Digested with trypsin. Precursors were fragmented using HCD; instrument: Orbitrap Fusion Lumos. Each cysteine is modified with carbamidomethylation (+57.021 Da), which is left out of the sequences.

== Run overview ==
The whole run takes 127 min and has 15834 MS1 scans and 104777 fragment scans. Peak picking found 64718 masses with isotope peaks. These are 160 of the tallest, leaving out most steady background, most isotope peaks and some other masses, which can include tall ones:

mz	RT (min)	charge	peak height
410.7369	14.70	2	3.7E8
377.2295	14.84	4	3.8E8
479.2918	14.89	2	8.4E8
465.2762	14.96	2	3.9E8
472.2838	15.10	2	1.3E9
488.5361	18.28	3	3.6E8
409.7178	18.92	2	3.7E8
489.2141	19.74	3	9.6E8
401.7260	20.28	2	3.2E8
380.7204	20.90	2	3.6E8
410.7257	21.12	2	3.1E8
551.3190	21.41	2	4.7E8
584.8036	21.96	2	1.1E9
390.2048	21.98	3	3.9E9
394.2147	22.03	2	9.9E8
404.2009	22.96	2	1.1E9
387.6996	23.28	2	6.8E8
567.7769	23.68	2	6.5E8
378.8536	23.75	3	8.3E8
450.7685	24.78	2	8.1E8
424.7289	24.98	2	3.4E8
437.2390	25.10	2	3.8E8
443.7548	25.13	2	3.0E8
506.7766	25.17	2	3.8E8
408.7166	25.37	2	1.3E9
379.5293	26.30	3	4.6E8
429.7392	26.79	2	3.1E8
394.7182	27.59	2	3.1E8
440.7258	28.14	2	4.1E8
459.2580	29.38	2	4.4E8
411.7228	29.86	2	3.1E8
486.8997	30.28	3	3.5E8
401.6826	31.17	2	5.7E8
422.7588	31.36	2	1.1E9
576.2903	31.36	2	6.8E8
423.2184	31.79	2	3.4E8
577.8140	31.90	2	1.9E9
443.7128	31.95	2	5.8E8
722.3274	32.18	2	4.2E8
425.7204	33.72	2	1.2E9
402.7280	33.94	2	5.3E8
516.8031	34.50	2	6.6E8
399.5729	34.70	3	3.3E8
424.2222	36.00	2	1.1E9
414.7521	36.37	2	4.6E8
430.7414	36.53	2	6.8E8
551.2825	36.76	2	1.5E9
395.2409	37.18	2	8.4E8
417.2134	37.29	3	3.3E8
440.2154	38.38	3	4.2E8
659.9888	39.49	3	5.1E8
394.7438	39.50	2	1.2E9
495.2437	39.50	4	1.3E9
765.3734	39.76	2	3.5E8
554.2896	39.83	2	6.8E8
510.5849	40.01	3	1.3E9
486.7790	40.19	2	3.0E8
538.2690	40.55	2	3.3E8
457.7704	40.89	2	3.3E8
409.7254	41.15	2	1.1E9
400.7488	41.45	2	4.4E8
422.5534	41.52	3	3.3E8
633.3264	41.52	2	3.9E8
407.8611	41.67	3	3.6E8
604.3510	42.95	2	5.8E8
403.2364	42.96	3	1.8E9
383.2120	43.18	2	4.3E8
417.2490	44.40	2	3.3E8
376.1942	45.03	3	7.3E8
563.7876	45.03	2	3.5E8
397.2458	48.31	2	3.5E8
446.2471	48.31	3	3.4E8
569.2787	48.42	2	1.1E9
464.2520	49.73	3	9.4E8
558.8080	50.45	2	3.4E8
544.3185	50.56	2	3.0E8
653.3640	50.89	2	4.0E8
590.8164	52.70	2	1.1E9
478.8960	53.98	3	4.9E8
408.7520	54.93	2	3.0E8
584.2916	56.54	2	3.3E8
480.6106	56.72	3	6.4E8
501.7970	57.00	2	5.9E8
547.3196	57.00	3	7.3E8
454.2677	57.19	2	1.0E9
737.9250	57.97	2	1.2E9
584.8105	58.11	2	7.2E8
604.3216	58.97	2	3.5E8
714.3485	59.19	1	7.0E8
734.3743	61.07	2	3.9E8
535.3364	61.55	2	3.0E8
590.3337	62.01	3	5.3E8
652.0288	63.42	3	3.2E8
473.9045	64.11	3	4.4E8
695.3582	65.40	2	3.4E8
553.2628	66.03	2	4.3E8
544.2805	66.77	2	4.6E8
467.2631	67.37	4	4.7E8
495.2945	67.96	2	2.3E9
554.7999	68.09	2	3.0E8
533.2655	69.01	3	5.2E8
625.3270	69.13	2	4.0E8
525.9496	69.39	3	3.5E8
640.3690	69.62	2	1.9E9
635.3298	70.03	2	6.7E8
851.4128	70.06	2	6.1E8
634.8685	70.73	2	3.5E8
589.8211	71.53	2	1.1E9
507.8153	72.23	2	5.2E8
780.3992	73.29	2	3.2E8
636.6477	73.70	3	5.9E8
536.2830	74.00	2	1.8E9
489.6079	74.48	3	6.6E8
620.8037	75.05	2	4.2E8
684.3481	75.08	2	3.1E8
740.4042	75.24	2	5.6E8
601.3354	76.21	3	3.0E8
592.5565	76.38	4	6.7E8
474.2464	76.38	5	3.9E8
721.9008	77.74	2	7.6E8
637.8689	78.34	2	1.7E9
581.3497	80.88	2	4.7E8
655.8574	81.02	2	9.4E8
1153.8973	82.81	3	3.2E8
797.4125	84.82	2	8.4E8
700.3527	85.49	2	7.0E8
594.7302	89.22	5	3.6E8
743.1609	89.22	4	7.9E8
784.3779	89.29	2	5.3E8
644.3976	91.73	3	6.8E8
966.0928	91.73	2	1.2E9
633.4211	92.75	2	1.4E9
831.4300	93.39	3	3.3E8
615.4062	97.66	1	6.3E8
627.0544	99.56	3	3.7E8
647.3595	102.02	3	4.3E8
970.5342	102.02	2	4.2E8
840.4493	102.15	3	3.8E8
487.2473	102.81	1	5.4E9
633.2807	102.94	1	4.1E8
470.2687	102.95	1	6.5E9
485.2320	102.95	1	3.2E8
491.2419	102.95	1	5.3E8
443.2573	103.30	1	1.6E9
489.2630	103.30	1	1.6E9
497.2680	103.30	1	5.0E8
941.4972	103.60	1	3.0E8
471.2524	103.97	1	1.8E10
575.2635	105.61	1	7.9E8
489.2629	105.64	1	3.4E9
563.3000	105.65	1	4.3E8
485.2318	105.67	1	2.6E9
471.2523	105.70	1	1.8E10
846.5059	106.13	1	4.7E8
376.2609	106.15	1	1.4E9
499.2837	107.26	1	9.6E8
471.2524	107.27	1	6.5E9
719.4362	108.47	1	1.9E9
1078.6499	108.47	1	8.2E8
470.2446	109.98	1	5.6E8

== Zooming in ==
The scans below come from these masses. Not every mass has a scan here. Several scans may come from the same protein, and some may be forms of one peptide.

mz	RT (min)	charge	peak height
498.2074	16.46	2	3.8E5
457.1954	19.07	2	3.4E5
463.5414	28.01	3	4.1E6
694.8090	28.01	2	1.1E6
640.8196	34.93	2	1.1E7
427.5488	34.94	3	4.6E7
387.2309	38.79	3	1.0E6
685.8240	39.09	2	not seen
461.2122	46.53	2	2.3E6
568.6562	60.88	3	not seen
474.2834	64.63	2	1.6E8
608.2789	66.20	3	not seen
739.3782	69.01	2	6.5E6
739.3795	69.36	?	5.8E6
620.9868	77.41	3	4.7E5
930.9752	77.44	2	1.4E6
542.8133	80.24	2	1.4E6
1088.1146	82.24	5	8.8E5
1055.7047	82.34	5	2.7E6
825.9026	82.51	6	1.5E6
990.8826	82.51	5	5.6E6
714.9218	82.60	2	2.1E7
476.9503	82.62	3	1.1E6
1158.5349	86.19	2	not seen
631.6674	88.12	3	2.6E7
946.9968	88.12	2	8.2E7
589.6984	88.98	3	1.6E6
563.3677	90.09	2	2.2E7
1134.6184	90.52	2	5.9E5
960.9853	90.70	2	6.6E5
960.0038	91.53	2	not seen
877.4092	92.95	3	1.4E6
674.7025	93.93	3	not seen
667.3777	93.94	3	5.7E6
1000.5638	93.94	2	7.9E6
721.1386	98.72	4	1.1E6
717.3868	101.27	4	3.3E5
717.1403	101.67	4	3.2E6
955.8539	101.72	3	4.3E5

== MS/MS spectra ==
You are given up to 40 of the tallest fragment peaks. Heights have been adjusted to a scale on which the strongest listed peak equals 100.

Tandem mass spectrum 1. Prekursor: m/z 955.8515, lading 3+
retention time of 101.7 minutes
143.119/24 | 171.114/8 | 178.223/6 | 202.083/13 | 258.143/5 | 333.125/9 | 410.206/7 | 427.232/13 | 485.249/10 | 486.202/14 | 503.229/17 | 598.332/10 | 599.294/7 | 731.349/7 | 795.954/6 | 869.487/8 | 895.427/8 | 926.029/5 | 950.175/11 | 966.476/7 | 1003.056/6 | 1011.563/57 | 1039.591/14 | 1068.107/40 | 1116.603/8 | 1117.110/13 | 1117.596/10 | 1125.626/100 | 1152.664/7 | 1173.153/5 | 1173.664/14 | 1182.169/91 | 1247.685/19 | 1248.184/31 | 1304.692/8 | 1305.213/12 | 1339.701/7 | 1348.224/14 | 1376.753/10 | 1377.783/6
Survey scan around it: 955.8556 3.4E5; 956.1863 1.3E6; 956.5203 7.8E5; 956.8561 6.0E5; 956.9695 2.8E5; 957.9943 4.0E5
Possible peptides:
* GISNMLDINGLFTLSHITQLVLSHNK: secure
Fragment annotation: {"143.119": "a_2", "171.114": "b_2", "202.083": "int(SN)", "258.143": "b_3", "333.125": "int(SNM)", "485.249": "y_4", "486.202": "b_5-17", "503.229": "b_5", "598.332": "y_5", "599.294": "b_6-17", "731.349": "b_7", "795.954": "y_14(2+)", "869.487": "y_15(2+)", "926.029": "y_16(2+)", "950.175": "prec-17(3+)", "1003.056": "y_18-17(2+)", "1011.563": "y_18(2+)", "1039.591": "y_9", "1068.107": "y_19(2+)", "1116.603": "y_20-18(2+)", "1117.110": "y_20-17(2+)", "1125.626": "y_20(2+)", "1152.664": "y_10", "1173.153": "y_21-18(2+)", "1173.664": "y_21-18(2+) isotope", "1182.169": "y_21(2+)", "1247.685": "y_22(2+)", "1248.184": "y_22(2+) isotope", "1304.692": "y_23(2+)", "1339.701": "y_24-17(2+)", "1348.224": "y_24(2+)", "1376.753": "y_12"}

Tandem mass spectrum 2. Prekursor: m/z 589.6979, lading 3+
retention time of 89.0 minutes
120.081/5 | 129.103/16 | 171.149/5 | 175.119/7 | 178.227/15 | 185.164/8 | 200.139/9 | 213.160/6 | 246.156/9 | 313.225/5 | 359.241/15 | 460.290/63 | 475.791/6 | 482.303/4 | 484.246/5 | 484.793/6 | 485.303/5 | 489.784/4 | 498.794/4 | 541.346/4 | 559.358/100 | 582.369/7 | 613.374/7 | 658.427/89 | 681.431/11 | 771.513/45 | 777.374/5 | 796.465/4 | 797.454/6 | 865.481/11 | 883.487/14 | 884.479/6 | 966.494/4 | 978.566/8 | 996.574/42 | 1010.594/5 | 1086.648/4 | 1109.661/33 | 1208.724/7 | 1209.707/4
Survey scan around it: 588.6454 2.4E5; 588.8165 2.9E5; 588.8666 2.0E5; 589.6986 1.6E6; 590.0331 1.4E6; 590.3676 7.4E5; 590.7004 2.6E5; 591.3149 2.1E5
Possible peptides:
* AKLPTAVDSLLVVTLAR: secure
Fragment annotation: {"175.119": "y_1", "185.164": "int(LV-28)", "200.139": "b_2", "213.160": "int(LV)", "246.156": "y_2", "313.225": "b_3", "359.241": "y_3", "460.290": "y_4", "489.784": "b_10-18(2+)", "498.794": "b_10(2+)", "541.346": "y_5-18", "559.358": "y_5", "582.369": "b_6", "658.427": "y_6", "681.431": "b_7", "771.513": "y_7", "796.465": "b_8", "865.481": "b_9-18", "883.487": "b_9", "978.566": "b_10-18", "996.574": "b_10", "1086.648": "y_10", "1109.661": "b_11", "1208.724": "b_12"}

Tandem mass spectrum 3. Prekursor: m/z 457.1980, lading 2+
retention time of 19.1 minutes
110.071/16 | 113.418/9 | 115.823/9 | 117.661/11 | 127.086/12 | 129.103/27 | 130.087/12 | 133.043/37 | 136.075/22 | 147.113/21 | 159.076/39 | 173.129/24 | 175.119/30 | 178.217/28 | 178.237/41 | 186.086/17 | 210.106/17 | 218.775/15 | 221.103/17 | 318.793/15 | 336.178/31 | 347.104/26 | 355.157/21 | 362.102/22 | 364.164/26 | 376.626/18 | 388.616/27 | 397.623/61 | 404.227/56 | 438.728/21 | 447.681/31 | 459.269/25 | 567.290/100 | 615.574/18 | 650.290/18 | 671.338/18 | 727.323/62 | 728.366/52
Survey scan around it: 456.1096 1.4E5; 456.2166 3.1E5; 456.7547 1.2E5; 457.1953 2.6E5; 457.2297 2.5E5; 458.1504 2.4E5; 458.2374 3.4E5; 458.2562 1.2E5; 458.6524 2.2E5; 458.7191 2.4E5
Possible peptides:
* DACYTGAR: probable
Fragment annotation: {"133.043": "immonium C(cam)", "136.075": "immonium Y", "159.076": "a_2", "175.119": "y_1", "347.104": "b_3", "355.157": "y_6-18(2+)", "364.164": "y_6(2+)", "404.227": "y_4", "567.290": "y_5", "727.323": "y_6"}

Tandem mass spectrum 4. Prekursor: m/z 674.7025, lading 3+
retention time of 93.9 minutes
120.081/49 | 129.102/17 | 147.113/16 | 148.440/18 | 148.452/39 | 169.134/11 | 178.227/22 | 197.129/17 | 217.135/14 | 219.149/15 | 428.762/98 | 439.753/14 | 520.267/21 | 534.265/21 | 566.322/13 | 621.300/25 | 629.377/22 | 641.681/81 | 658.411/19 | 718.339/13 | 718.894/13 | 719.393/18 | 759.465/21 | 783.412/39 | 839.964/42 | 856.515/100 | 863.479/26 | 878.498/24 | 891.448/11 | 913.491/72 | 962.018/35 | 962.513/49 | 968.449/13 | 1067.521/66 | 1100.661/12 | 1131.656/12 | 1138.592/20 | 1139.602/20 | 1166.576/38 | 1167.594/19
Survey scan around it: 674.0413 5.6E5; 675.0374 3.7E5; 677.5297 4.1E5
Possible peptides: not identified

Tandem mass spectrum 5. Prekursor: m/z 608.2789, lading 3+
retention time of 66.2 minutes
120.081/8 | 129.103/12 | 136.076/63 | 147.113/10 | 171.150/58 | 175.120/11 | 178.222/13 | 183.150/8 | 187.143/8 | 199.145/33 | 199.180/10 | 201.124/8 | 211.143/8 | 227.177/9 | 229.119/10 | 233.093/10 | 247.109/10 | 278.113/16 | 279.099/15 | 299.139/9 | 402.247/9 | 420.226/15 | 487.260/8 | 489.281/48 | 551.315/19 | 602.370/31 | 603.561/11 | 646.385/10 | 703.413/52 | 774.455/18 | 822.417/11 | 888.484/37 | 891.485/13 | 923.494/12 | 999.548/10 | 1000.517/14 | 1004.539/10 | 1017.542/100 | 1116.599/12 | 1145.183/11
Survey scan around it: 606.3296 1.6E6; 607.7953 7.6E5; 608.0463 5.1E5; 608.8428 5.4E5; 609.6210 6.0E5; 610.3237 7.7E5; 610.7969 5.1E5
Possible peptides:
* YDMITDCGYTISQVR as its M+1 isotope: secure
Fragment annotation: {"136.076": "immonium Y", "175.120": "y_1", "279.099": "b_2", "402.247": "y_3", "489.281": "y_4", "602.370": "y_5", "703.413": "y_6", "923.494": "y_8"}

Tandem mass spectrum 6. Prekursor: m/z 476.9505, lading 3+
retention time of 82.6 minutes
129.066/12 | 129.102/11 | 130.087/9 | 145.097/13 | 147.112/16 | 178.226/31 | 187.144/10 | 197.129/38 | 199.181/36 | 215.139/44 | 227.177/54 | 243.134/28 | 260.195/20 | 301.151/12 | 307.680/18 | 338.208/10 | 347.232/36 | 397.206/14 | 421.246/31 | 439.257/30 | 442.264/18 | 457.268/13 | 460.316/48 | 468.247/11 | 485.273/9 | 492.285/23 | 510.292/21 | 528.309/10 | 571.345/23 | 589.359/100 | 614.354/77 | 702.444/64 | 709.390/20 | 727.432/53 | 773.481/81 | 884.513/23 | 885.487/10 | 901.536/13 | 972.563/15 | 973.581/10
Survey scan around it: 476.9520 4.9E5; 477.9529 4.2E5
Possible peptides:
* EILTAQALELSLK: secure
Fragment annotation: {"129.102": "y_1-18", "130.087": "y_1-17", "147.112": "y_1", "199.181": "int(IL-28)", "215.139": "a_2", "227.177": "int(IL)", "243.134": "b_2", "260.195": "y_2", "301.151": "int(TAQ)", "338.208": "b_3-18", "347.232": "y_3", "439.257": "b_4-18", "442.264": "y_8-18(2+)", "457.268": "b_4", "460.316": "y_4", "510.292": "b_5-18", "528.309": "b_5", "571.345": "y_5-18", "589.359": "y_5", "702.444": "y_6", "709.390": "b_7-18", "773.481": "y_7", "884.513": "y_8-17", "901.536": "y_8", "972.563": "y_9"}

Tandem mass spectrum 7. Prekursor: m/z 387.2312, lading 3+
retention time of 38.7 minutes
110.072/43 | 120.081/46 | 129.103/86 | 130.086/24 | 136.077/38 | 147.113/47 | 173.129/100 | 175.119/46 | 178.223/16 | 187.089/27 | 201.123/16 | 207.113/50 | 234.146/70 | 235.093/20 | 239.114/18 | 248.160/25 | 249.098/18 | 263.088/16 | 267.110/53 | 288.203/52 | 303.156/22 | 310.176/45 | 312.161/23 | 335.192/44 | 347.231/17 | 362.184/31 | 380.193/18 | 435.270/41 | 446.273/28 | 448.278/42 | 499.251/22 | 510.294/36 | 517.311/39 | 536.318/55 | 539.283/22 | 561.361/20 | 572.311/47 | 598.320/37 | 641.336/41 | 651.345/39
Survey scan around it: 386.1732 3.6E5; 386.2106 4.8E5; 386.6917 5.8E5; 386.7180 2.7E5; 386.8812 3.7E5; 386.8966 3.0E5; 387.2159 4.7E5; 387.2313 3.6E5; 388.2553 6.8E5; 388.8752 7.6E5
Possible peptides:
* KPDGTVLLSTK as its M+1 isotope: secure
Fragment annotation: {"129.103": "y_1-18", "130.086": "y_1-17", "147.113": "y_1", "248.160": "y_2", "335.192": "y_3", "380.193": "b_4-18", "448.278": "y_4", "499.251": "b_5", "561.361": "y_5", "598.320": "b_6"}

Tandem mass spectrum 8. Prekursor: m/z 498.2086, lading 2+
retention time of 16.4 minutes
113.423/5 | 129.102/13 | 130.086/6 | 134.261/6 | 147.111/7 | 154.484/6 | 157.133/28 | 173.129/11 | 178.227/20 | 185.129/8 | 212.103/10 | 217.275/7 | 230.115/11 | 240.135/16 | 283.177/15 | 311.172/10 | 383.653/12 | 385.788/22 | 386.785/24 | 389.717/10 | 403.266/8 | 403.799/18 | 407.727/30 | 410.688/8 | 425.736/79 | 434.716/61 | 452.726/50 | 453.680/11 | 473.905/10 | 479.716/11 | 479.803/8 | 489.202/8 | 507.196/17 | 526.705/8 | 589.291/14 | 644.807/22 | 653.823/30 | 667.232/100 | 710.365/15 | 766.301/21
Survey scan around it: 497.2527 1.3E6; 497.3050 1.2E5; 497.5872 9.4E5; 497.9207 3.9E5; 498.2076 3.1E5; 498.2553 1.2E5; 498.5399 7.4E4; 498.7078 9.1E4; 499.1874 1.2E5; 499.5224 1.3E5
Possible peptides:
* AGTVCDCGR: probable
Fragment annotation: {"212.103": "b_3-18", "230.115": "b_3", "311.172": "b_4-18", "383.653": "y_6(2+)", "453.680": "y_8-18(2+)", "489.202": "prec-18(2+)", "507.196": "y_4", "667.232": "y_5", "766.301": "y_6"}

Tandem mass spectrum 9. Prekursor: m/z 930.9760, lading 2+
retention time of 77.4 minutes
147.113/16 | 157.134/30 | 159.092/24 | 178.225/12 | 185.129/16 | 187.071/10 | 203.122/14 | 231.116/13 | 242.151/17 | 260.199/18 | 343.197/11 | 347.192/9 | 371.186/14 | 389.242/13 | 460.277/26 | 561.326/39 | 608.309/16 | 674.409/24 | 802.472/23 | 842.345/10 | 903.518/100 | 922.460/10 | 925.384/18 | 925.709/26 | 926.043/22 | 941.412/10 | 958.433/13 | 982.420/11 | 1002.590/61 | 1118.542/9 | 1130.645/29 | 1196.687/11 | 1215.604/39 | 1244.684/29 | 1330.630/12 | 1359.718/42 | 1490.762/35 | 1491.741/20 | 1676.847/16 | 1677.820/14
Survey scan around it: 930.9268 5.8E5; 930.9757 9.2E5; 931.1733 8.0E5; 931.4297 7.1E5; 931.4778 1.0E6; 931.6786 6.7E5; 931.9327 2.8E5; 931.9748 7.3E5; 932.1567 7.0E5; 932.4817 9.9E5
Possible peptides:
* AIGEMDNQVTQLTAELK: secure
Fragment annotation: {"147.113": "y_1", "157.134": "a_2", "185.129": "b_2", "187.071": "int(GE)", "242.151": "b_3", "260.199": "y_2", "343.197": "int(TQL)", "389.242": "y_3", "460.277": "y_4", "561.326": "y_5", "674.409": "y_6", "802.472": "y_7", "842.345": "b_8-17", "903.518": "y_8", "922.460": "prec-17(2+)", "941.412": "b_9-17", "958.433": "b_9", "1002.590": "y_9", "1130.645": "y_10", "1244.684": "y_11", "1359.718": "y_12", "1490.762": "y_13", "1676.847": "y_15"}

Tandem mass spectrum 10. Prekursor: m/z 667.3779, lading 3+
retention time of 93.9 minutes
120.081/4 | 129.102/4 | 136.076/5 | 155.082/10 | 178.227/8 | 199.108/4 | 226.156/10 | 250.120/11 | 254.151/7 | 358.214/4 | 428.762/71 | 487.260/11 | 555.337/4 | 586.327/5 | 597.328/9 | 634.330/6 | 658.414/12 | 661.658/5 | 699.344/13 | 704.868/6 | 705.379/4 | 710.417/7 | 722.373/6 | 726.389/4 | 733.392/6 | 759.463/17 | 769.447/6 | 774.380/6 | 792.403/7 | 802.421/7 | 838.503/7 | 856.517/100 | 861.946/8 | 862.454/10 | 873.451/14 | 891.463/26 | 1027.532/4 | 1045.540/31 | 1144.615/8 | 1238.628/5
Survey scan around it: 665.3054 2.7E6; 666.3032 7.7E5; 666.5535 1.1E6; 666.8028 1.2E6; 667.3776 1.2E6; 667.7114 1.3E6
Possible peptides:
* VPFLEFSAPGVPTGVELLK: probable
Fragment annotation: {"120.081": "immonium F", "129.102": "y_1-18", "155.082": "int(PG)", "199.108": "int(PT)", "254.151": "int(PGV)", "358.214": "int(PFL)", "428.762": "y_8(2+)", "487.260": "int(PFLE)", "555.337": "y_11(2+)", "586.327": "b_5", "597.328": "int(PTGVEL)", "634.330": "int(PFLEF)", "658.414": "y_6", "733.392": "b_6", "759.463": "y_7", "802.421": "b_7-18", "838.503": "y_8-18", "856.517": "y_8", "873.451": "b_8-18", "891.463": "b_8", "1027.532": "b_10-18", "1045.540": "b_10", "1144.615": "b_11"}

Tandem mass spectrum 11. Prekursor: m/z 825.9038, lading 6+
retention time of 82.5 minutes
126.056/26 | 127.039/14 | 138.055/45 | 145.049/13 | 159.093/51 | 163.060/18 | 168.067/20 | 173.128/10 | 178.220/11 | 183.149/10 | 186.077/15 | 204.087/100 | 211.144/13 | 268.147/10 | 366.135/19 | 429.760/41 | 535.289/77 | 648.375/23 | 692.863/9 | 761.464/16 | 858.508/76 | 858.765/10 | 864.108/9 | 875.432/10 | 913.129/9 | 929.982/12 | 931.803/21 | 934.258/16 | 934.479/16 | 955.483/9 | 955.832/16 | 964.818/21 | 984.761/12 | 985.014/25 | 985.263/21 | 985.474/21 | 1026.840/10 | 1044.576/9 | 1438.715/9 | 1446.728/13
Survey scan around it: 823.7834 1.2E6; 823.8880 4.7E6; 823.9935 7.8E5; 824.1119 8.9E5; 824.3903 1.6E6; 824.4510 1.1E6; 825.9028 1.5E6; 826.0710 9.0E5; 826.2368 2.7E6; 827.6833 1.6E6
Possible peptides: unidentified

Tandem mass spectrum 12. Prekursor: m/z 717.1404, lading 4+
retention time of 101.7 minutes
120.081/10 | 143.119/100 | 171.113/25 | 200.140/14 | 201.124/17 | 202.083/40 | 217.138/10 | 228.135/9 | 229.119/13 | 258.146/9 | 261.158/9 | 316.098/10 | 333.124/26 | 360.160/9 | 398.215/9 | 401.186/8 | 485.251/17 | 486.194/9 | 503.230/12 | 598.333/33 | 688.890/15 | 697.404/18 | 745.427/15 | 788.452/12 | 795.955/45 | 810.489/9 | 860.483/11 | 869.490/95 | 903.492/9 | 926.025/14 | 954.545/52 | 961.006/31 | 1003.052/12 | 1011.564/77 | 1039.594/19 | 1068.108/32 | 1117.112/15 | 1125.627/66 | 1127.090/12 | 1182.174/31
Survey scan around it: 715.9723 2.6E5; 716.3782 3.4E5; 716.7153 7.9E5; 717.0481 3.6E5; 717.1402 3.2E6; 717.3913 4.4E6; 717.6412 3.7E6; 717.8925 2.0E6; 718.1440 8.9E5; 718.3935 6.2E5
The same neutral mass as scan 1, at another charge and at about the same time. Shared peaks include that scan's y_9, y_14(2+), y_15(2+), y_16(2+), y_18(2+), y_19(2+), y_20(2+) and y_21(2+).
Possible peptides:
* GISNMLDINGLFTLSHITQLVLSHNK: secure
Fragment annotation: {"120.081": "immonium F", "143.119": "a_2", "171.113": "b_2", "200.140": "int(IN-28)", "201.124": "int(IS)", "202.083": "int(SN)", "228.135": "int(IN)", "229.119": "int(LD)", "258.146": "b_3", "261.158": "y_2", "333.124": "int(SNM)", "360.160": "int(MLD)", "398.215": "y_3", "485.251": "y_4", "503.230": "b_5", "598.333": "y_5", "688.890": "y_12(2+)", "697.404": "y_6", "745.427": "y_13(2+)", "788.452": "y_21(3+)", "795.955": "y_14(2+)", "810.489": "y_7", "860.483": "y_15-18(2+)", "869.490": "y_15(2+)", "926.025": "y_16(2+)", "954.545": "y_17(2+)", "1003.052": "y_18-17(2+)", "1011.564": "y_18(2+)", "1039.594": "y_9", "1068.108": "y_19(2+)", "1117.112": "y_20-17(2+)", "1125.627": "y_20(2+)", "1182.174": "y_21(2+)"}

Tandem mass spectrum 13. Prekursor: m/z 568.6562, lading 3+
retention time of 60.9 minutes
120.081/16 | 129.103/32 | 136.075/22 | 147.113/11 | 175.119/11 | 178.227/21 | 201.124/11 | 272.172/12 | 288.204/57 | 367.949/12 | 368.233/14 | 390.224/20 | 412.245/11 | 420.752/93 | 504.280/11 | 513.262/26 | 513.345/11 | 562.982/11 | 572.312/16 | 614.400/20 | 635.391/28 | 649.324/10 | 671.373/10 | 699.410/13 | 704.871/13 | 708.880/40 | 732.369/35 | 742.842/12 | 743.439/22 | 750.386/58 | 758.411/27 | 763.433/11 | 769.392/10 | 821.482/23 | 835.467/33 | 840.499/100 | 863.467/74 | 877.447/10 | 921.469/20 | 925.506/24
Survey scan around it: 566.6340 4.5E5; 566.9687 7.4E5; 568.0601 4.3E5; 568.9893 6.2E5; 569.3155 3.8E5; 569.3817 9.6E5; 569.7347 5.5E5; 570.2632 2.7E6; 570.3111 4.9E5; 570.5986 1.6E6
Possible peptides:
* ERYTISIPETLKPR as its M+1 isotope: secure
Fragment annotation: {"136.075": "immonium Y", "175.119": "y_1", "201.124": "int(IS)", "272.172": "y_2", "412.245": "y_7-17(2+)", "420.752": "y_7(2+)", "513.345": "y_4", "614.400": "y_5", "732.369": "b_6-18", "743.439": "y_6", "750.386": "b_6", "835.467": "a_7", "840.499": "y_7", "863.467": "b_7"}

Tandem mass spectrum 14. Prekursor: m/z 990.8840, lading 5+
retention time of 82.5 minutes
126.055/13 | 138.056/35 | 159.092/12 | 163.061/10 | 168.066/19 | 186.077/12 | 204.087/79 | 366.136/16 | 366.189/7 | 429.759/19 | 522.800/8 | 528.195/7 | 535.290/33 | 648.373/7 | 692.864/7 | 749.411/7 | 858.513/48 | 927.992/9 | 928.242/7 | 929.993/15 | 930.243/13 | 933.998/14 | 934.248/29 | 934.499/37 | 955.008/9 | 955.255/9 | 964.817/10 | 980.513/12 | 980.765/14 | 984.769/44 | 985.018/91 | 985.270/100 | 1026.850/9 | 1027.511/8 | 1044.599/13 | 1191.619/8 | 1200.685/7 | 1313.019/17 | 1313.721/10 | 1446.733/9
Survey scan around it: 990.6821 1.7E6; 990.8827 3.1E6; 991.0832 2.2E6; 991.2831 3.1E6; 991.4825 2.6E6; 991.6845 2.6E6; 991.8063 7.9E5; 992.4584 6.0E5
Possible peptides:
* DIHVVHFHGQTLLEN(+1216.42)GTQQHQLGVWPLLPGSFK as its M+1 isotope: probable
Fragment annotation: {"138.056": "oxonium HexNAc fragment", "159.092": "immonium W", "168.066": "oxonium HexNAc-2H2O", "186.077": "oxonium HexNAc-H2O", "204.087": "oxonium HexNAc", "429.759": "y_8(2+)", "522.800": "y_9(2+)", "528.195": "oxonium Hex2HexNAc", "535.290": "y_5", "648.373": "y_6", "692.864": "b_12(2+)", "749.411": "b_13(2+)", "858.513": "y_8", "933.998": "Y0(4+)", "934.248": "Y0(4+) isotope", "934.499": "Y0(4+) 2nd isotope", "984.769": "Y1(4+)", "985.018": "Y1(4+) isotope", "985.270": "Y1(4+) 2nd isotope", "1044.599": "y_9", "1200.685": "y_11"}

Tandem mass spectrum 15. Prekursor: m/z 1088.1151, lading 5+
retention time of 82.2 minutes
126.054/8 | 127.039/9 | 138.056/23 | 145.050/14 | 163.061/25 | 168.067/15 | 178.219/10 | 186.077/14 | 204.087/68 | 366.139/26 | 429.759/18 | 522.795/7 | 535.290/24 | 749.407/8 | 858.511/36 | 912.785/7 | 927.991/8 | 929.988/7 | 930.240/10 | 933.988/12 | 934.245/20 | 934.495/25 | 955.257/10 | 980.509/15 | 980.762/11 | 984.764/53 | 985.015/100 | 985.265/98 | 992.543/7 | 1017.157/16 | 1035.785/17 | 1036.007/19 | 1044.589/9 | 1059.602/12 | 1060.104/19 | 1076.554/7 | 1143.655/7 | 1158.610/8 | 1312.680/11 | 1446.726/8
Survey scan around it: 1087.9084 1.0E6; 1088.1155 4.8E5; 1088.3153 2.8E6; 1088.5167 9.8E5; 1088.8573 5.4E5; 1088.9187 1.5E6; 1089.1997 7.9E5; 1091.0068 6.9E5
Possible peptides: no confident match

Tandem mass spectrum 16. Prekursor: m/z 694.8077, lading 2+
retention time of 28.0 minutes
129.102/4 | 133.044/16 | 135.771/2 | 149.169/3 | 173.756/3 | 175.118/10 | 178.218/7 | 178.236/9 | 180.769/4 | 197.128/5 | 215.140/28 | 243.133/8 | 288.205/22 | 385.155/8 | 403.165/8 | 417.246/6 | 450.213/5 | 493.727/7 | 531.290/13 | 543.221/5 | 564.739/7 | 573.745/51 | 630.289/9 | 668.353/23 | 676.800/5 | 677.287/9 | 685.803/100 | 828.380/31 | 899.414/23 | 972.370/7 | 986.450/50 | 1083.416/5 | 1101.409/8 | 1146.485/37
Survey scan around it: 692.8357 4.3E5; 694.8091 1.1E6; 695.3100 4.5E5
Possible peptides:
* ELCSACHNELR: secure
Fragment annotation: {"133.044": "immonium C(cam)", "175.118": "y_1", "215.140": "a_2", "243.133": "b_2", "288.205": "y_2", "385.155": "b_3-18", "403.165": "b_3", "417.246": "y_3", "450.213": "y_7(2+)", "493.727": "y_8(2+)", "531.290": "y_4", "543.221": "b_5-18", "564.739": "y_9-18(2+)", "573.745": "y_9(2+)", "630.289": "y_10(2+)", "668.353": "y_5", "685.803": "prec-18(2+)", "828.380": "y_6", "899.414": "y_7", "972.370": "b_8", "986.450": "y_8", "1083.416": "b_9-18", "1101.409": "b_9", "1146.485": "y_9"}

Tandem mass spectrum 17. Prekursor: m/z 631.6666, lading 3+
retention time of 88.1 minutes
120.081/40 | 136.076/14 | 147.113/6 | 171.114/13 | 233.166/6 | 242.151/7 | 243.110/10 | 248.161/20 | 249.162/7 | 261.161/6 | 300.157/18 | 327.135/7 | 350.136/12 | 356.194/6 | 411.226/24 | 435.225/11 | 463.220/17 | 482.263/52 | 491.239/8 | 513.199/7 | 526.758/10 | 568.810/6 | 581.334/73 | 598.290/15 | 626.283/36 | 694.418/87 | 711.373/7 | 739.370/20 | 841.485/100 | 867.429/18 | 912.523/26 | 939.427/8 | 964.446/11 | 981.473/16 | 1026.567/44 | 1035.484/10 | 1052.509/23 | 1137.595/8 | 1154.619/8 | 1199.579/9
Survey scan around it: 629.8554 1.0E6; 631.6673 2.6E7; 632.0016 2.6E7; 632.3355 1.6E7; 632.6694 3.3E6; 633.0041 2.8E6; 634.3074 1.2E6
Possible peptides:
* LGEYYLQNAFLVAYTK: secure
Fragment annotation: {"120.081": "immonium F", "136.076": "immonium Y", "147.113": "y_1", "171.114": "b_2", "233.166": "int(FL-28)", "242.151": "int(LQ)", "243.110": "int(QN)", "248.161": "y_2", "261.161": "int(FL)", "300.157": "b_3", "327.135": "int(YY)", "350.136": "int(GEY)", "356.194": "int(LQN)", "411.226": "y_3", "435.225": "a_4", "463.220": "b_4", "482.263": "y_4", "513.199": "int(GEYY)", "568.810": "y_10-18(2+)", "581.334": "y_5", "598.290": "a_5", "626.283": "b_5", "694.418": "y_6", "711.373": "a_6", "739.370": "b_6", "841.485": "y_7", "867.429": "b_7", "912.523": "y_8", "964.446": "b_8-17", "981.473": "b_8", "1026.567": "y_9", "1035.484": "b_9-17", "1052.509": "b_9", "1137.595": "y_10-17", "1154.619": "y_10", "1199.579": "b_10"}

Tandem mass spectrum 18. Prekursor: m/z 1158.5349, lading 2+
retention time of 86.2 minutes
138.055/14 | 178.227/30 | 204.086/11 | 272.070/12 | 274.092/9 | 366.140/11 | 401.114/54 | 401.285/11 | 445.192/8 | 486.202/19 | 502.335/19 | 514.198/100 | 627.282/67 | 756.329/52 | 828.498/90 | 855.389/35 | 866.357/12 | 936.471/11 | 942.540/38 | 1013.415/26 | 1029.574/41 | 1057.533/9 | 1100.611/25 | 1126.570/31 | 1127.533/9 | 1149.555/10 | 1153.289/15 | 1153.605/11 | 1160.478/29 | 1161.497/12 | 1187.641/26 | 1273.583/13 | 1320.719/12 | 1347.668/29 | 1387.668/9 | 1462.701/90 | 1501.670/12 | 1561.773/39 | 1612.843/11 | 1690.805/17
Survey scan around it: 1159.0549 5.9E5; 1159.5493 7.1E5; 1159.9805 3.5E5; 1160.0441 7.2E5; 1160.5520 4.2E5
Possible peptides:
* IDAQSNSVDLLFFTDESGDSR: probable
Fragment annotation: {"866.357": "y_8", "1013.415": "y_9", "1160.478": "y_10", "1273.583": "y_11", "1501.670": "y_13"}

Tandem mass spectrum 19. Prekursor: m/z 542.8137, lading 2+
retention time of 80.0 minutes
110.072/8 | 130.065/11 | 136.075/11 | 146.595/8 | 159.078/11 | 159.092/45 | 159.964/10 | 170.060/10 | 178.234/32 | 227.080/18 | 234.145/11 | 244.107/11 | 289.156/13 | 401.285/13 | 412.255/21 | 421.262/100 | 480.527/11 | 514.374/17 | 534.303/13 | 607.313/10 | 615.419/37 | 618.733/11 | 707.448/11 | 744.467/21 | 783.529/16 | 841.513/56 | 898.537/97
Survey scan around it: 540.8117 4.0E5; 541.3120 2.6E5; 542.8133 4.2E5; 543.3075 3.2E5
Possible peptides:
* WGPETLLLR: secure
Fragment annotation: {"159.092": "immonium W", "244.107": "b_2", "401.285": "y_3", "412.255": "y_7-18(2+)", "421.262": "y_7(2+)", "514.374": "y_4", "534.303": "prec-17(2+)", "615.419": "y_5", "744.467": "y_6", "841.513": "y_7", "898.537": "y_8"}

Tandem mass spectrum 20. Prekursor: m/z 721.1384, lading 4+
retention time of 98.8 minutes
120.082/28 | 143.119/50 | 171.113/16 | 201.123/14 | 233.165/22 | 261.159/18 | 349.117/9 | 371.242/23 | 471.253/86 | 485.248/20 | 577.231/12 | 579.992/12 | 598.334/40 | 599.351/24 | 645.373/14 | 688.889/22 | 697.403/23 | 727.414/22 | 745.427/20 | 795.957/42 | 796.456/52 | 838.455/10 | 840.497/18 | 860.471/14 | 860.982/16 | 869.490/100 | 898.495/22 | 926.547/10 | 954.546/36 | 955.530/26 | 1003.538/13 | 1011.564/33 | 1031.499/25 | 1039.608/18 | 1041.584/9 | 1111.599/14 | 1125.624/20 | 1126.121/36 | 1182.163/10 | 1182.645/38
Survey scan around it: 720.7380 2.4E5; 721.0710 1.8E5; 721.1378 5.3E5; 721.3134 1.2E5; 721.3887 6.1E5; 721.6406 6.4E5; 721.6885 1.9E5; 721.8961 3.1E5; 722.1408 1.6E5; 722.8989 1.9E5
Against scan 1, this peptide measures about 15.99 Da heavier. Shared peaks include that scan's b_2, y_4, y_5, y_14(2+), y_15(2+), y_18(2+), y_20(2+) and y_21(2+).
Possible peptides:
* GISNM(+15.99)LDINGLFTLSHITQLVLSHNK: secure
Fragment annotation: {"120.082": "immonium F", "143.119": "a_2", "171.113": "b_2", "261.159": "y_2", "349.117": "int(SNM(+15.99))", "485.248": "y_4", "579.992": "y_15(3+)", "598.334": "y_5", "645.373": "y_11(2+)", "688.889": "y_12(2+)", "697.403": "y_6", "745.427": "y_13(2+)", "795.957": "y_14(2+)", "796.456": "y_14(2+) isotope", "860.982": "y_15-17(2+)", "869.490": "y_15(2+)", "954.546": "y_17(2+)", "1011.564": "y_18(2+)", "1031.499": "b_10", "1125.624": "y_20(2+)", "1126.121": "y_20(2+) isotope", "1182.163": "y_21(2+)"}
Likely also present: VTNETLTLTFTVLQDIPVR (3+, m/z 720.74): b_2 201.123, y_3 371.242, y_5 599.351, y_6 727.414, y_7 840.497

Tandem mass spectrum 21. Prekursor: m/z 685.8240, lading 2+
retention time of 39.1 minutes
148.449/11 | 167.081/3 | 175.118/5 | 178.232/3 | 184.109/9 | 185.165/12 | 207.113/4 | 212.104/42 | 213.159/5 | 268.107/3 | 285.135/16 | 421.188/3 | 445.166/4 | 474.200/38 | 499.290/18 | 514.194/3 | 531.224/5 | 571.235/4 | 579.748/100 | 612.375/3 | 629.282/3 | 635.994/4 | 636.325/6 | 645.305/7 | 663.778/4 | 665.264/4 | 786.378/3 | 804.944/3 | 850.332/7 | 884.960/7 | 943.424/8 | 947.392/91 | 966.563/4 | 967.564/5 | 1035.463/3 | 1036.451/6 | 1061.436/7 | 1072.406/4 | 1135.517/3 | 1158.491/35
Possible peptides:
* LVPNPGQEDMDR: secure
Fragment annotation: {"175.118": "y_1", "184.109": "int(PN-28)", "185.165": "a_2", "212.104": "int(PN)", "213.159": "b_2", "421.188": "y_3", "474.200": "y_8(2+)", "531.224": "y_9(2+)", "571.235": "y_10-17(2+)", "579.748": "y_10(2+)", "629.282": "y_11(2+)", "665.264": "y_5", "850.332": "y_7", "947.392": "y_8", "1061.436": "y_9", "1158.491": "y_10"}
Likely also present: FHCVGGSVQNPEKIPPTGK (3+, m/z 684.69): b_2 285.135, b_3 445.166, y_5 499.290, y_6 612.375, y_9 966.563

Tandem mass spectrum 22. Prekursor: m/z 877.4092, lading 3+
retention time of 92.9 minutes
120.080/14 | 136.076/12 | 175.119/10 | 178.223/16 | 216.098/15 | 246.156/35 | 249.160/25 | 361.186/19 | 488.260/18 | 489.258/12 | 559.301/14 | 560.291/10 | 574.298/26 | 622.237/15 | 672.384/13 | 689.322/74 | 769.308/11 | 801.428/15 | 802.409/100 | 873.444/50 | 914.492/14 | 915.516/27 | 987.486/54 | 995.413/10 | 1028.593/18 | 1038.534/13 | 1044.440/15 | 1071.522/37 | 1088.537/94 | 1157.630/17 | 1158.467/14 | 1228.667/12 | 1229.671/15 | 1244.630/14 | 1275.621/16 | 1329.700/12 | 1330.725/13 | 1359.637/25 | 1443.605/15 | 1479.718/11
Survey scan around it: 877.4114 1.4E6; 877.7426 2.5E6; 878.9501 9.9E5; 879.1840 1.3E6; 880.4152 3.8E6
Possible peptides:
* IYDDDFFQNLDGVTNALDNVDAR: secure
Fragment annotation: {"120.080": "immonium F", "136.076": "immonium Y", "175.119": "y_1", "216.098": "int(TN)", "246.156": "y_2", "249.160": "a_2", "361.186": "y_3", "574.298": "y_5", "622.237": "b_5", "689.322": "y_6", "769.308": "b_6", "802.409": "y_7", "873.444": "y_8", "987.486": "y_9", "1044.440": "b_8", "1071.522": "y_10-17", "1088.537": "y_10", "1158.467": "b_9", "1244.630": "y_12", "1359.637": "y_13", "1443.605": "b_12"}

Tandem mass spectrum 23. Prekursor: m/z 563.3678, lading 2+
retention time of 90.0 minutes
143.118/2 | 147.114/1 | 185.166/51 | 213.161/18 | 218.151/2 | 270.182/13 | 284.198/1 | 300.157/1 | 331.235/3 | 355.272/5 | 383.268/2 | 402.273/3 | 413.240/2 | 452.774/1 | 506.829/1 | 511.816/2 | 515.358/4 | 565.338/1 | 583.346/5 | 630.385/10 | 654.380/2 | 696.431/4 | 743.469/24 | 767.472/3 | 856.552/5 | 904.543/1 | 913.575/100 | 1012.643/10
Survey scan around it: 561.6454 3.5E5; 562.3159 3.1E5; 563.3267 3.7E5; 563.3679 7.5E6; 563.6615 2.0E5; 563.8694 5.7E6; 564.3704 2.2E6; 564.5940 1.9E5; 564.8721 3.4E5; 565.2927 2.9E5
Possible peptides:
* LVGLLDLALAK: secure
Fragment annotation: {"147.114": "y_1", "185.166": "a_2", "213.161": "b_2", "218.151": "y_2", "270.182": "b_3", "284.198": "int(GLL)", "300.157": "int(DLA)", "331.235": "y_3", "355.272": "a_4", "383.268": "b_4", "402.273": "y_4", "413.240": "int(LDLA)", "506.829": "y_10(2+)", "515.358": "y_5", "630.385": "y_6", "743.469": "y_7", "856.552": "y_8", "913.575": "y_9", "1012.643": "y_10"}

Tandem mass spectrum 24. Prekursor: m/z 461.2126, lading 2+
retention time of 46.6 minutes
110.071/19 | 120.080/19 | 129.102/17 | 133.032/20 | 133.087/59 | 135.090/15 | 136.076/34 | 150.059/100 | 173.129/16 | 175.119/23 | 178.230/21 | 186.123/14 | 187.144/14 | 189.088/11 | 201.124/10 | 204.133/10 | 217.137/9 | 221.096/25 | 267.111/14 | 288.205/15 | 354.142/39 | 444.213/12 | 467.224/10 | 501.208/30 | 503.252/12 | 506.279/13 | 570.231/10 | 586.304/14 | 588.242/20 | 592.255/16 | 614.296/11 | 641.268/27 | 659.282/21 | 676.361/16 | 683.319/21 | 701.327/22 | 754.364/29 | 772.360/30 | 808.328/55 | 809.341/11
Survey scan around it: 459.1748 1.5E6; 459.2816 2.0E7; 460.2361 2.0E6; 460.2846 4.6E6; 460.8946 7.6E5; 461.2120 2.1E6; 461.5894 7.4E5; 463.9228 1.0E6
Possible peptides:
* ISEHFSAM: secure
Fragment annotation: {"110.071": "immonium H", "120.080": "immonium F", "150.059": "y_1", "173.129": "a_2", "201.124": "b_2", "221.096": "y_2", "267.111": "int(EH)", "354.142": "int(SEH)", "467.224": "b_4", "501.208": "int(SEHF)", "586.304": "a_5", "592.255": "y_5", "614.296": "b_5", "683.319": "b_6-18", "701.327": "b_6", "754.364": "b_7-18", "772.360": "b_7", "808.328": "y_7"}

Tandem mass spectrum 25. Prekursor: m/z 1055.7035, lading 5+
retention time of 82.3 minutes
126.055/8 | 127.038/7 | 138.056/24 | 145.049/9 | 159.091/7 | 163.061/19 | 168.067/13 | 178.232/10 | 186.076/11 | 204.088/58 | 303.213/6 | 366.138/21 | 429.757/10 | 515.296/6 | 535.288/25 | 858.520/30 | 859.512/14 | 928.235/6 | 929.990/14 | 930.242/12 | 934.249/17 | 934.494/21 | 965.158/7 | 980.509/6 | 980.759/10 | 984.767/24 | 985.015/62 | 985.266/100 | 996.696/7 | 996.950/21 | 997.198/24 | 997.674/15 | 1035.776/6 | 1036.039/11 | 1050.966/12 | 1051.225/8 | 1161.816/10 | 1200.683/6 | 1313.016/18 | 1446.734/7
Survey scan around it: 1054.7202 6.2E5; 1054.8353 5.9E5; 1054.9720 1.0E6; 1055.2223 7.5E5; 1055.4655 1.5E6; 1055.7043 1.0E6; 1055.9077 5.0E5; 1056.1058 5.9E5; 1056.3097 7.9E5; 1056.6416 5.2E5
Possible peptides: unassigned

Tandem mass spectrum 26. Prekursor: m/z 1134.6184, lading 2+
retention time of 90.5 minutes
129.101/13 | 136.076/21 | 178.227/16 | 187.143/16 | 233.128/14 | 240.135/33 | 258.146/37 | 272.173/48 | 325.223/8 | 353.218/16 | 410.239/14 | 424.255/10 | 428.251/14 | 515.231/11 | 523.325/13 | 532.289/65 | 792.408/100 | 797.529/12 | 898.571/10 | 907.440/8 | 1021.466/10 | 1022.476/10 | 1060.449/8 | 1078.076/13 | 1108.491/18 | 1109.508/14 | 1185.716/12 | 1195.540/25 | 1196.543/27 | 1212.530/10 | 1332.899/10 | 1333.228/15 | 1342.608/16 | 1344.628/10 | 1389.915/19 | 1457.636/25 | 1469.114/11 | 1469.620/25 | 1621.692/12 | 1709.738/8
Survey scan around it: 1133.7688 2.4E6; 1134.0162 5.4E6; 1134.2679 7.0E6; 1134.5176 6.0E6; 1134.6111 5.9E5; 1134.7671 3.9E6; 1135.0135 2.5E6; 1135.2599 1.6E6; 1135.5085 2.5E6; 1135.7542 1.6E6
Possible peptides:
* IPSGCPEQTLSSLTPVVILTR: probable
Fragment annotation: {"515.231": "b_5", "797.529": "y_7", "898.571": "y_8", "1078.076": "y_20(2+)", "1185.716": "y_11"}

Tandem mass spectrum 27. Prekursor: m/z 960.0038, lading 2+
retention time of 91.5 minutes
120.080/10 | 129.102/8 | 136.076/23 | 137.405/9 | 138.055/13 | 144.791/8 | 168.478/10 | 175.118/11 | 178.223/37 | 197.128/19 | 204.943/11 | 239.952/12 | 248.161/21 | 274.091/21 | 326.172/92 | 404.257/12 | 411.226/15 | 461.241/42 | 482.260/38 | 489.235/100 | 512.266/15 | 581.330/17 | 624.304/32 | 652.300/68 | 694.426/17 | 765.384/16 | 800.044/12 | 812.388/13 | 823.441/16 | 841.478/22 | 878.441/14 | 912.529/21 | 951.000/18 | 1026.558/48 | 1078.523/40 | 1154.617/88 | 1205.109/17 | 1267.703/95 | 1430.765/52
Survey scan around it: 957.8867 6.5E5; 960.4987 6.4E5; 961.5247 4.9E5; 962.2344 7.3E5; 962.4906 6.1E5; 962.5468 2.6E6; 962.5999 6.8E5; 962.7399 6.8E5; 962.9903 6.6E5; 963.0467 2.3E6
Against scan 17, the neutral mass is about 26.02 Da heavier. Shared peaks include that scan's y_3, y_4, y_5, y_6, y_7, y_8, y_9 and y_10. Moved by the same mass: scan 17's b_2 to 197.128, b_3 to 326.172, b_4 to 489.235, b_5 to 652.300, b_6 to 765.384.
Possible peptides:
* (+26.02)-LGEYYLQNAFLVAYTK: probable
Fragment annotation: {"120.080": "immonium F", "129.102": "y_1-18", "136.076": "immonium Y", "197.128": "b_2", "248.161": "y_2", "326.172": "b_3", "411.226": "y_3", "461.241": "a_4", "482.260": "y_4", "489.235": "b_4", "581.330": "y_5", "624.304": "a_5", "652.300": "b_5", "694.426": "y_6", "765.384": "b_6", "841.478": "y_7", "912.529": "y_8", "951.000": "prec-18(2+)", "1026.558": "y_9", "1078.523": "b_9", "1154.617": "y_10", "1267.703": "y_11", "1430.765": "y_12"}

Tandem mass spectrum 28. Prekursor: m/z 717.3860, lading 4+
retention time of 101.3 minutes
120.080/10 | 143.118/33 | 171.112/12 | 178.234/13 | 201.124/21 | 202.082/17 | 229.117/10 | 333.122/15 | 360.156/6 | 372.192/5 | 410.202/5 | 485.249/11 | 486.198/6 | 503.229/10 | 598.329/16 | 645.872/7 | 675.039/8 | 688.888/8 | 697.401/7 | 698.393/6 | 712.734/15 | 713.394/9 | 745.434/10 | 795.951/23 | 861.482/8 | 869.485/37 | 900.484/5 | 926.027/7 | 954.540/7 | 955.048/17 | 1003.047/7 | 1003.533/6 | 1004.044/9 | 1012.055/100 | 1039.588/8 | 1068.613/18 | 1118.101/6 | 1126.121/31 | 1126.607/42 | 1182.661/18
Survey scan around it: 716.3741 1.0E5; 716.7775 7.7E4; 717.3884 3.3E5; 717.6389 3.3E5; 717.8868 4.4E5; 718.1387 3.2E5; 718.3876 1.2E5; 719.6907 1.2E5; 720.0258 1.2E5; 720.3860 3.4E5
Relative to scan 1, this peptide measures about 0.98 Da heavier. Recurring here: scan 1's b_2, b_5, y_4, y_5, y_9, y_14(2+), y_15(2+) and y_16(2+). Moved by the same mass, divided by the ion's charge: that scan's y_18(2+) to 1012.055, y_19(2+) to 1068.613, y_20(2+) to 1126.121, y_21(2+) to 1182.661.
Possible peptides:
* GISNMLDIN(+0.98)GLFTLSHITQLVLSHNK: secure
Fragment annotation: {"120.080": "immonium F", "143.118": "a_2", "171.112": "b_2", "201.124": "int(IS)", "202.082": "int(SN)", "229.117": "int(LD)", "333.122": "int(SNM)", "372.192": "b_4", "485.249": "y_4", "486.198": "b_5-17", "503.229": "b_5", "598.329": "y_5", "675.039": "y_18(3+)", "688.888": "y_12(2+)", "697.401": "y_6", "712.734": "y_19(3+)", "745.434": "y_13(2+)", "795.951": "y_14(2+)", "869.485": "y_15(2+)", "926.027": "y_16(2+)", "954.540": "y_17(2+)", "1003.047": "y_18-18(2+)", "1003.533": "y_18-17(2+)", "1012.055": "y_18(2+)", "1039.588": "y_9", "1068.613": "y_19(2+)", "1126.121": "y_20(2+)", "1126.607": "b_21-17(2+)", "1182.661": "y_21(2+)"}

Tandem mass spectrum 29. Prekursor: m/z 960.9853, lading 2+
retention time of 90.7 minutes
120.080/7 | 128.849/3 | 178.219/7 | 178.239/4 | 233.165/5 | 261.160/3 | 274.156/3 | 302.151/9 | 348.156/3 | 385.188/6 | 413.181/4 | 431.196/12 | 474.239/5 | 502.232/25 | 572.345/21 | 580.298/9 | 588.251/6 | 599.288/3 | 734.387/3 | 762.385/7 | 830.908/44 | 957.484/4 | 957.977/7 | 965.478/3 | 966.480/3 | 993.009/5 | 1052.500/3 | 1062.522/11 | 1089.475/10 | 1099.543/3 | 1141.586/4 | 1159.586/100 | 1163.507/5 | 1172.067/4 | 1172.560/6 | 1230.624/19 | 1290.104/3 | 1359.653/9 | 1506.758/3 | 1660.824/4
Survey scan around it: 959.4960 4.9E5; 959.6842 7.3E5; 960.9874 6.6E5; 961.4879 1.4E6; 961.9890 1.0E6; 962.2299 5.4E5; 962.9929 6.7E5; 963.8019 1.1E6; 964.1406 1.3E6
Possible peptides:
* FLPGFEAPPFMDPQLSK: secure
Fragment annotation: {"120.080": "immonium F", "233.165": "a_2", "261.160": "b_2", "302.151": "int(PGF)", "348.156": "int(FEA)", "431.196": "int(PGFE)", "474.239": "y_8-18(2+)", "502.232": "int(PGFEA)", "572.345": "y_5", "580.298": "y_10(2+)", "588.251": "int(PPFMD)", "599.288": "int(PGFEAP)", "734.387": "a_7", "762.385": "b_7", "830.908": "y_15(2+)", "965.478": "y_8", "966.480": "y_8 isotope", "1062.522": "y_9", "1141.586": "y_10-18", "1159.586": "y_10", "1230.624": "y_11", "1359.653": "y_12", "1506.758": "y_13", "1660.824": "y_15"}

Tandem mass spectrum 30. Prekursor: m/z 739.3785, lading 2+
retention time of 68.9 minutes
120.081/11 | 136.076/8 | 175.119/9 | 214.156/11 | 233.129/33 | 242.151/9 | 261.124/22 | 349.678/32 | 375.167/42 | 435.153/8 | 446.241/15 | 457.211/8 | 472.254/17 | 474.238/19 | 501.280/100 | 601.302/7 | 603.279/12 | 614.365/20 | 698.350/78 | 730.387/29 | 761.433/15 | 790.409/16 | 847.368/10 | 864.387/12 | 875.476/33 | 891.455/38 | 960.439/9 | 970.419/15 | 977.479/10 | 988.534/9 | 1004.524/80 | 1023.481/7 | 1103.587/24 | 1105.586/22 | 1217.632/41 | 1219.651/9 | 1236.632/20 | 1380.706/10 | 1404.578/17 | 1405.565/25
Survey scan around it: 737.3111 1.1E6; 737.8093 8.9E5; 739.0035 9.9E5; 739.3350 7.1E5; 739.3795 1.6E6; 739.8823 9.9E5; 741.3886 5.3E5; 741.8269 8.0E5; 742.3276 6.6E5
Possible peptides:
* PYNVENFIPQTR: secure
Fragment annotation: {"120.081": "immonium F", "136.076": "immonium Y", "175.119": "y_1", "233.129": "a_2", "261.124": "b_2", "375.167": "b_3", "446.241": "a_4", "457.211": "b_4-17", "472.254": "int(NFIP)", "474.238": "b_4", "501.280": "y_4", "603.279": "b_5", "614.365": "y_5", "761.433": "y_6", "847.368": "b_7-17", "864.387": "b_7", "875.476": "y_7", "977.479": "b_8", "1004.524": "y_8", "1103.587": "y_9", "1217.632": "y_10", "1380.706": "y_11"}

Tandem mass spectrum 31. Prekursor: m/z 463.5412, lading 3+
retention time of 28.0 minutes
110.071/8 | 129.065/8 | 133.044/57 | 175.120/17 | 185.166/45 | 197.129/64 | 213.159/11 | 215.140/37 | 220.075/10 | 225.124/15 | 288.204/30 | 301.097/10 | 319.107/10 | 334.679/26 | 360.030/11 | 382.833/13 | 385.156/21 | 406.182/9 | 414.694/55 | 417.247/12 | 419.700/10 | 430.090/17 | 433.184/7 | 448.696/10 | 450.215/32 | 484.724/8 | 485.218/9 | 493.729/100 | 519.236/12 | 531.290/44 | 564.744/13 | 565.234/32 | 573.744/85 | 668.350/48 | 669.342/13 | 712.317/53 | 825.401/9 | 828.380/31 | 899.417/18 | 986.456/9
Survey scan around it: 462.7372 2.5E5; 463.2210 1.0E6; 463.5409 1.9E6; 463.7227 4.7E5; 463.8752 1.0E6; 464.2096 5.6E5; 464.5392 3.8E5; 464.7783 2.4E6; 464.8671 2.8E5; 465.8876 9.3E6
Same neutral mass as scan 16, at another charge and at about the same time. Shared peaks include scan 16's y_4, y_5, y_6, y_7, y_7(2+), y_8, y_8(2+) and y_9(2+).
Possible peptides:
* ELCSACHNELR: secure
Fragment annotation: {"110.071": "immonium H", "133.044": "immonium C(cam)", "175.120": "y_1", "215.140": "a_2", "225.124": "b_2-18", "288.204": "y_2", "301.097": "int(CSA-18)", "319.107": "int(CSA)", "334.679": "y_5(2+)", "382.833": "y_9(3+)", "385.156": "b_3-18", "406.182": "y_6-17(2+)", "414.694": "y_6(2+)", "417.247": "y_3", "450.215": "y_7(2+)", "484.724": "y_8-18(2+)", "485.218": "y_8-17(2+)", "493.729": "y_8(2+)", "531.290": "y_4", "564.744": "y_9-18(2+)", "565.234": "y_9-17(2+)", "573.744": "y_9(2+)", "668.350": "y_5", "828.380": "y_6", "899.417": "y_7", "986.456": "y_8"}

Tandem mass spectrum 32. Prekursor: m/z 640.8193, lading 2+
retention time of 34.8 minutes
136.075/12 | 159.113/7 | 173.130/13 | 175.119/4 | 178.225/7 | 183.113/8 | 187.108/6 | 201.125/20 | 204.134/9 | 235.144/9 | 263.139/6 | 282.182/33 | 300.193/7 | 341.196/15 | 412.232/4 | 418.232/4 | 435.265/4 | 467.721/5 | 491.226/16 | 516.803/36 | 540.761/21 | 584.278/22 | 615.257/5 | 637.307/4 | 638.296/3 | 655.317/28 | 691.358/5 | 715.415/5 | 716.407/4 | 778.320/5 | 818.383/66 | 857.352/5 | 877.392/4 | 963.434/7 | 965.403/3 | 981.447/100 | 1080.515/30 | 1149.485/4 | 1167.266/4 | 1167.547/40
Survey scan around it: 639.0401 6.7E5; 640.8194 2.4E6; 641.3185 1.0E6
Possible peptides:
* ISVYYNEAHGK: secure
Fragment annotation: {"136.075": "immonium Y", "173.130": "a_2", "183.113": "b_2-18", "187.108": "y_2-17", "201.125": "b_2", "204.134": "y_2", "235.144": "int(VY-28)", "263.139": "int(VY)", "282.182": "b_3-18", "300.193": "b_3", "341.196": "y_3", "412.232": "y_4", "491.226": "y_8(2+)", "540.761": "y_9(2+)", "584.278": "y_10(2+)", "637.307": "y_6-18", "638.296": "y_6-17", "655.317": "y_6", "818.383": "y_7", "963.434": "y_8-18", "981.447": "y_8", "1080.515": "y_9", "1167.547": "y_10"}

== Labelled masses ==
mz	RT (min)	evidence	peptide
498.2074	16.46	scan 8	AGTVCDCGR
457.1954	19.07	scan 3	DACYTGAR
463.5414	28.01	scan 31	ELCSACHNELR
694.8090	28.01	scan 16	ELCSACHNELR
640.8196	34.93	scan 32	ISVYYNEAHGK
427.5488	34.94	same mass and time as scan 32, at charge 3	ISVYYNEAHGK
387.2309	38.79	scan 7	KPDGTVLLSTK as its M+1 isotope
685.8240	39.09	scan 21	LVPNPGQEDMDR
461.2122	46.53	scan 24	ISEHFSAM
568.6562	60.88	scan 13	ERYTISIPETLKPR as its M+1 isotope
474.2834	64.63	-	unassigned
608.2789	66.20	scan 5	YDMITDCGYTISQVR as its M+1 isotope
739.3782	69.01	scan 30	PYNVENFIPQTR
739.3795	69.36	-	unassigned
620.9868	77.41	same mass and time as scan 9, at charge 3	AIGEMDNQVTQLTAELK
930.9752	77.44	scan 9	AIGEMDNQVTQLTAELK
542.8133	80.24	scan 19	WGPETLLLR
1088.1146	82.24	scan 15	unassigned
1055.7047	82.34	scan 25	unassigned
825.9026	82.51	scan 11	unassigned
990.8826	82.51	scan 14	DIHVVHFHGQTLLEN(+1216.42)GTQQHQLGVWPLLPGSFK as its M+1 isotope
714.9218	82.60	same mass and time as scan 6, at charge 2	EILTAQALELSLK
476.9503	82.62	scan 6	EILTAQALELSLK
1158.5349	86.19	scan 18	IDAQSNSVDLLFFTDESGDSR
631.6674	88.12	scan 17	LGEYYLQNAFLVAYTK
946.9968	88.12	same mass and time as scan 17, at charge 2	LGEYYLQNAFLVAYTK
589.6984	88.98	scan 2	AKLPTAVDSLLVVTLAR
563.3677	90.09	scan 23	LVGLLDLALAK
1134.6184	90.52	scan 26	IPSGCPEQTLSSLTPVVILTR
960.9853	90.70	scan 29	FLPGFEAPPFMDPQLSK
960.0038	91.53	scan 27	(+26.02)-LGEYYLQNAFLVAYTK
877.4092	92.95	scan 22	IYDDDFFQNLDGVTNALDNVDAR
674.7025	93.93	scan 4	unassigned
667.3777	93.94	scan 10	VPFLEFSAPGVPTGVELLK
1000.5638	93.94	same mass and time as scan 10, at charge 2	VPFLEFSAPGVPTGVELLK
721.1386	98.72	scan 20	GISNM(+15.99)LDINGLFTLSHITQLVLSHNK
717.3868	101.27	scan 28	GISNMLDIN(+0.98)GLFTLSHITQLVLSHNK
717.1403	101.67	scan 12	GISNMLDINGLFTLSHITQLVLSHNK
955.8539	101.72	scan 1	GISNMLDINGLFTLSHITQLVLSHNK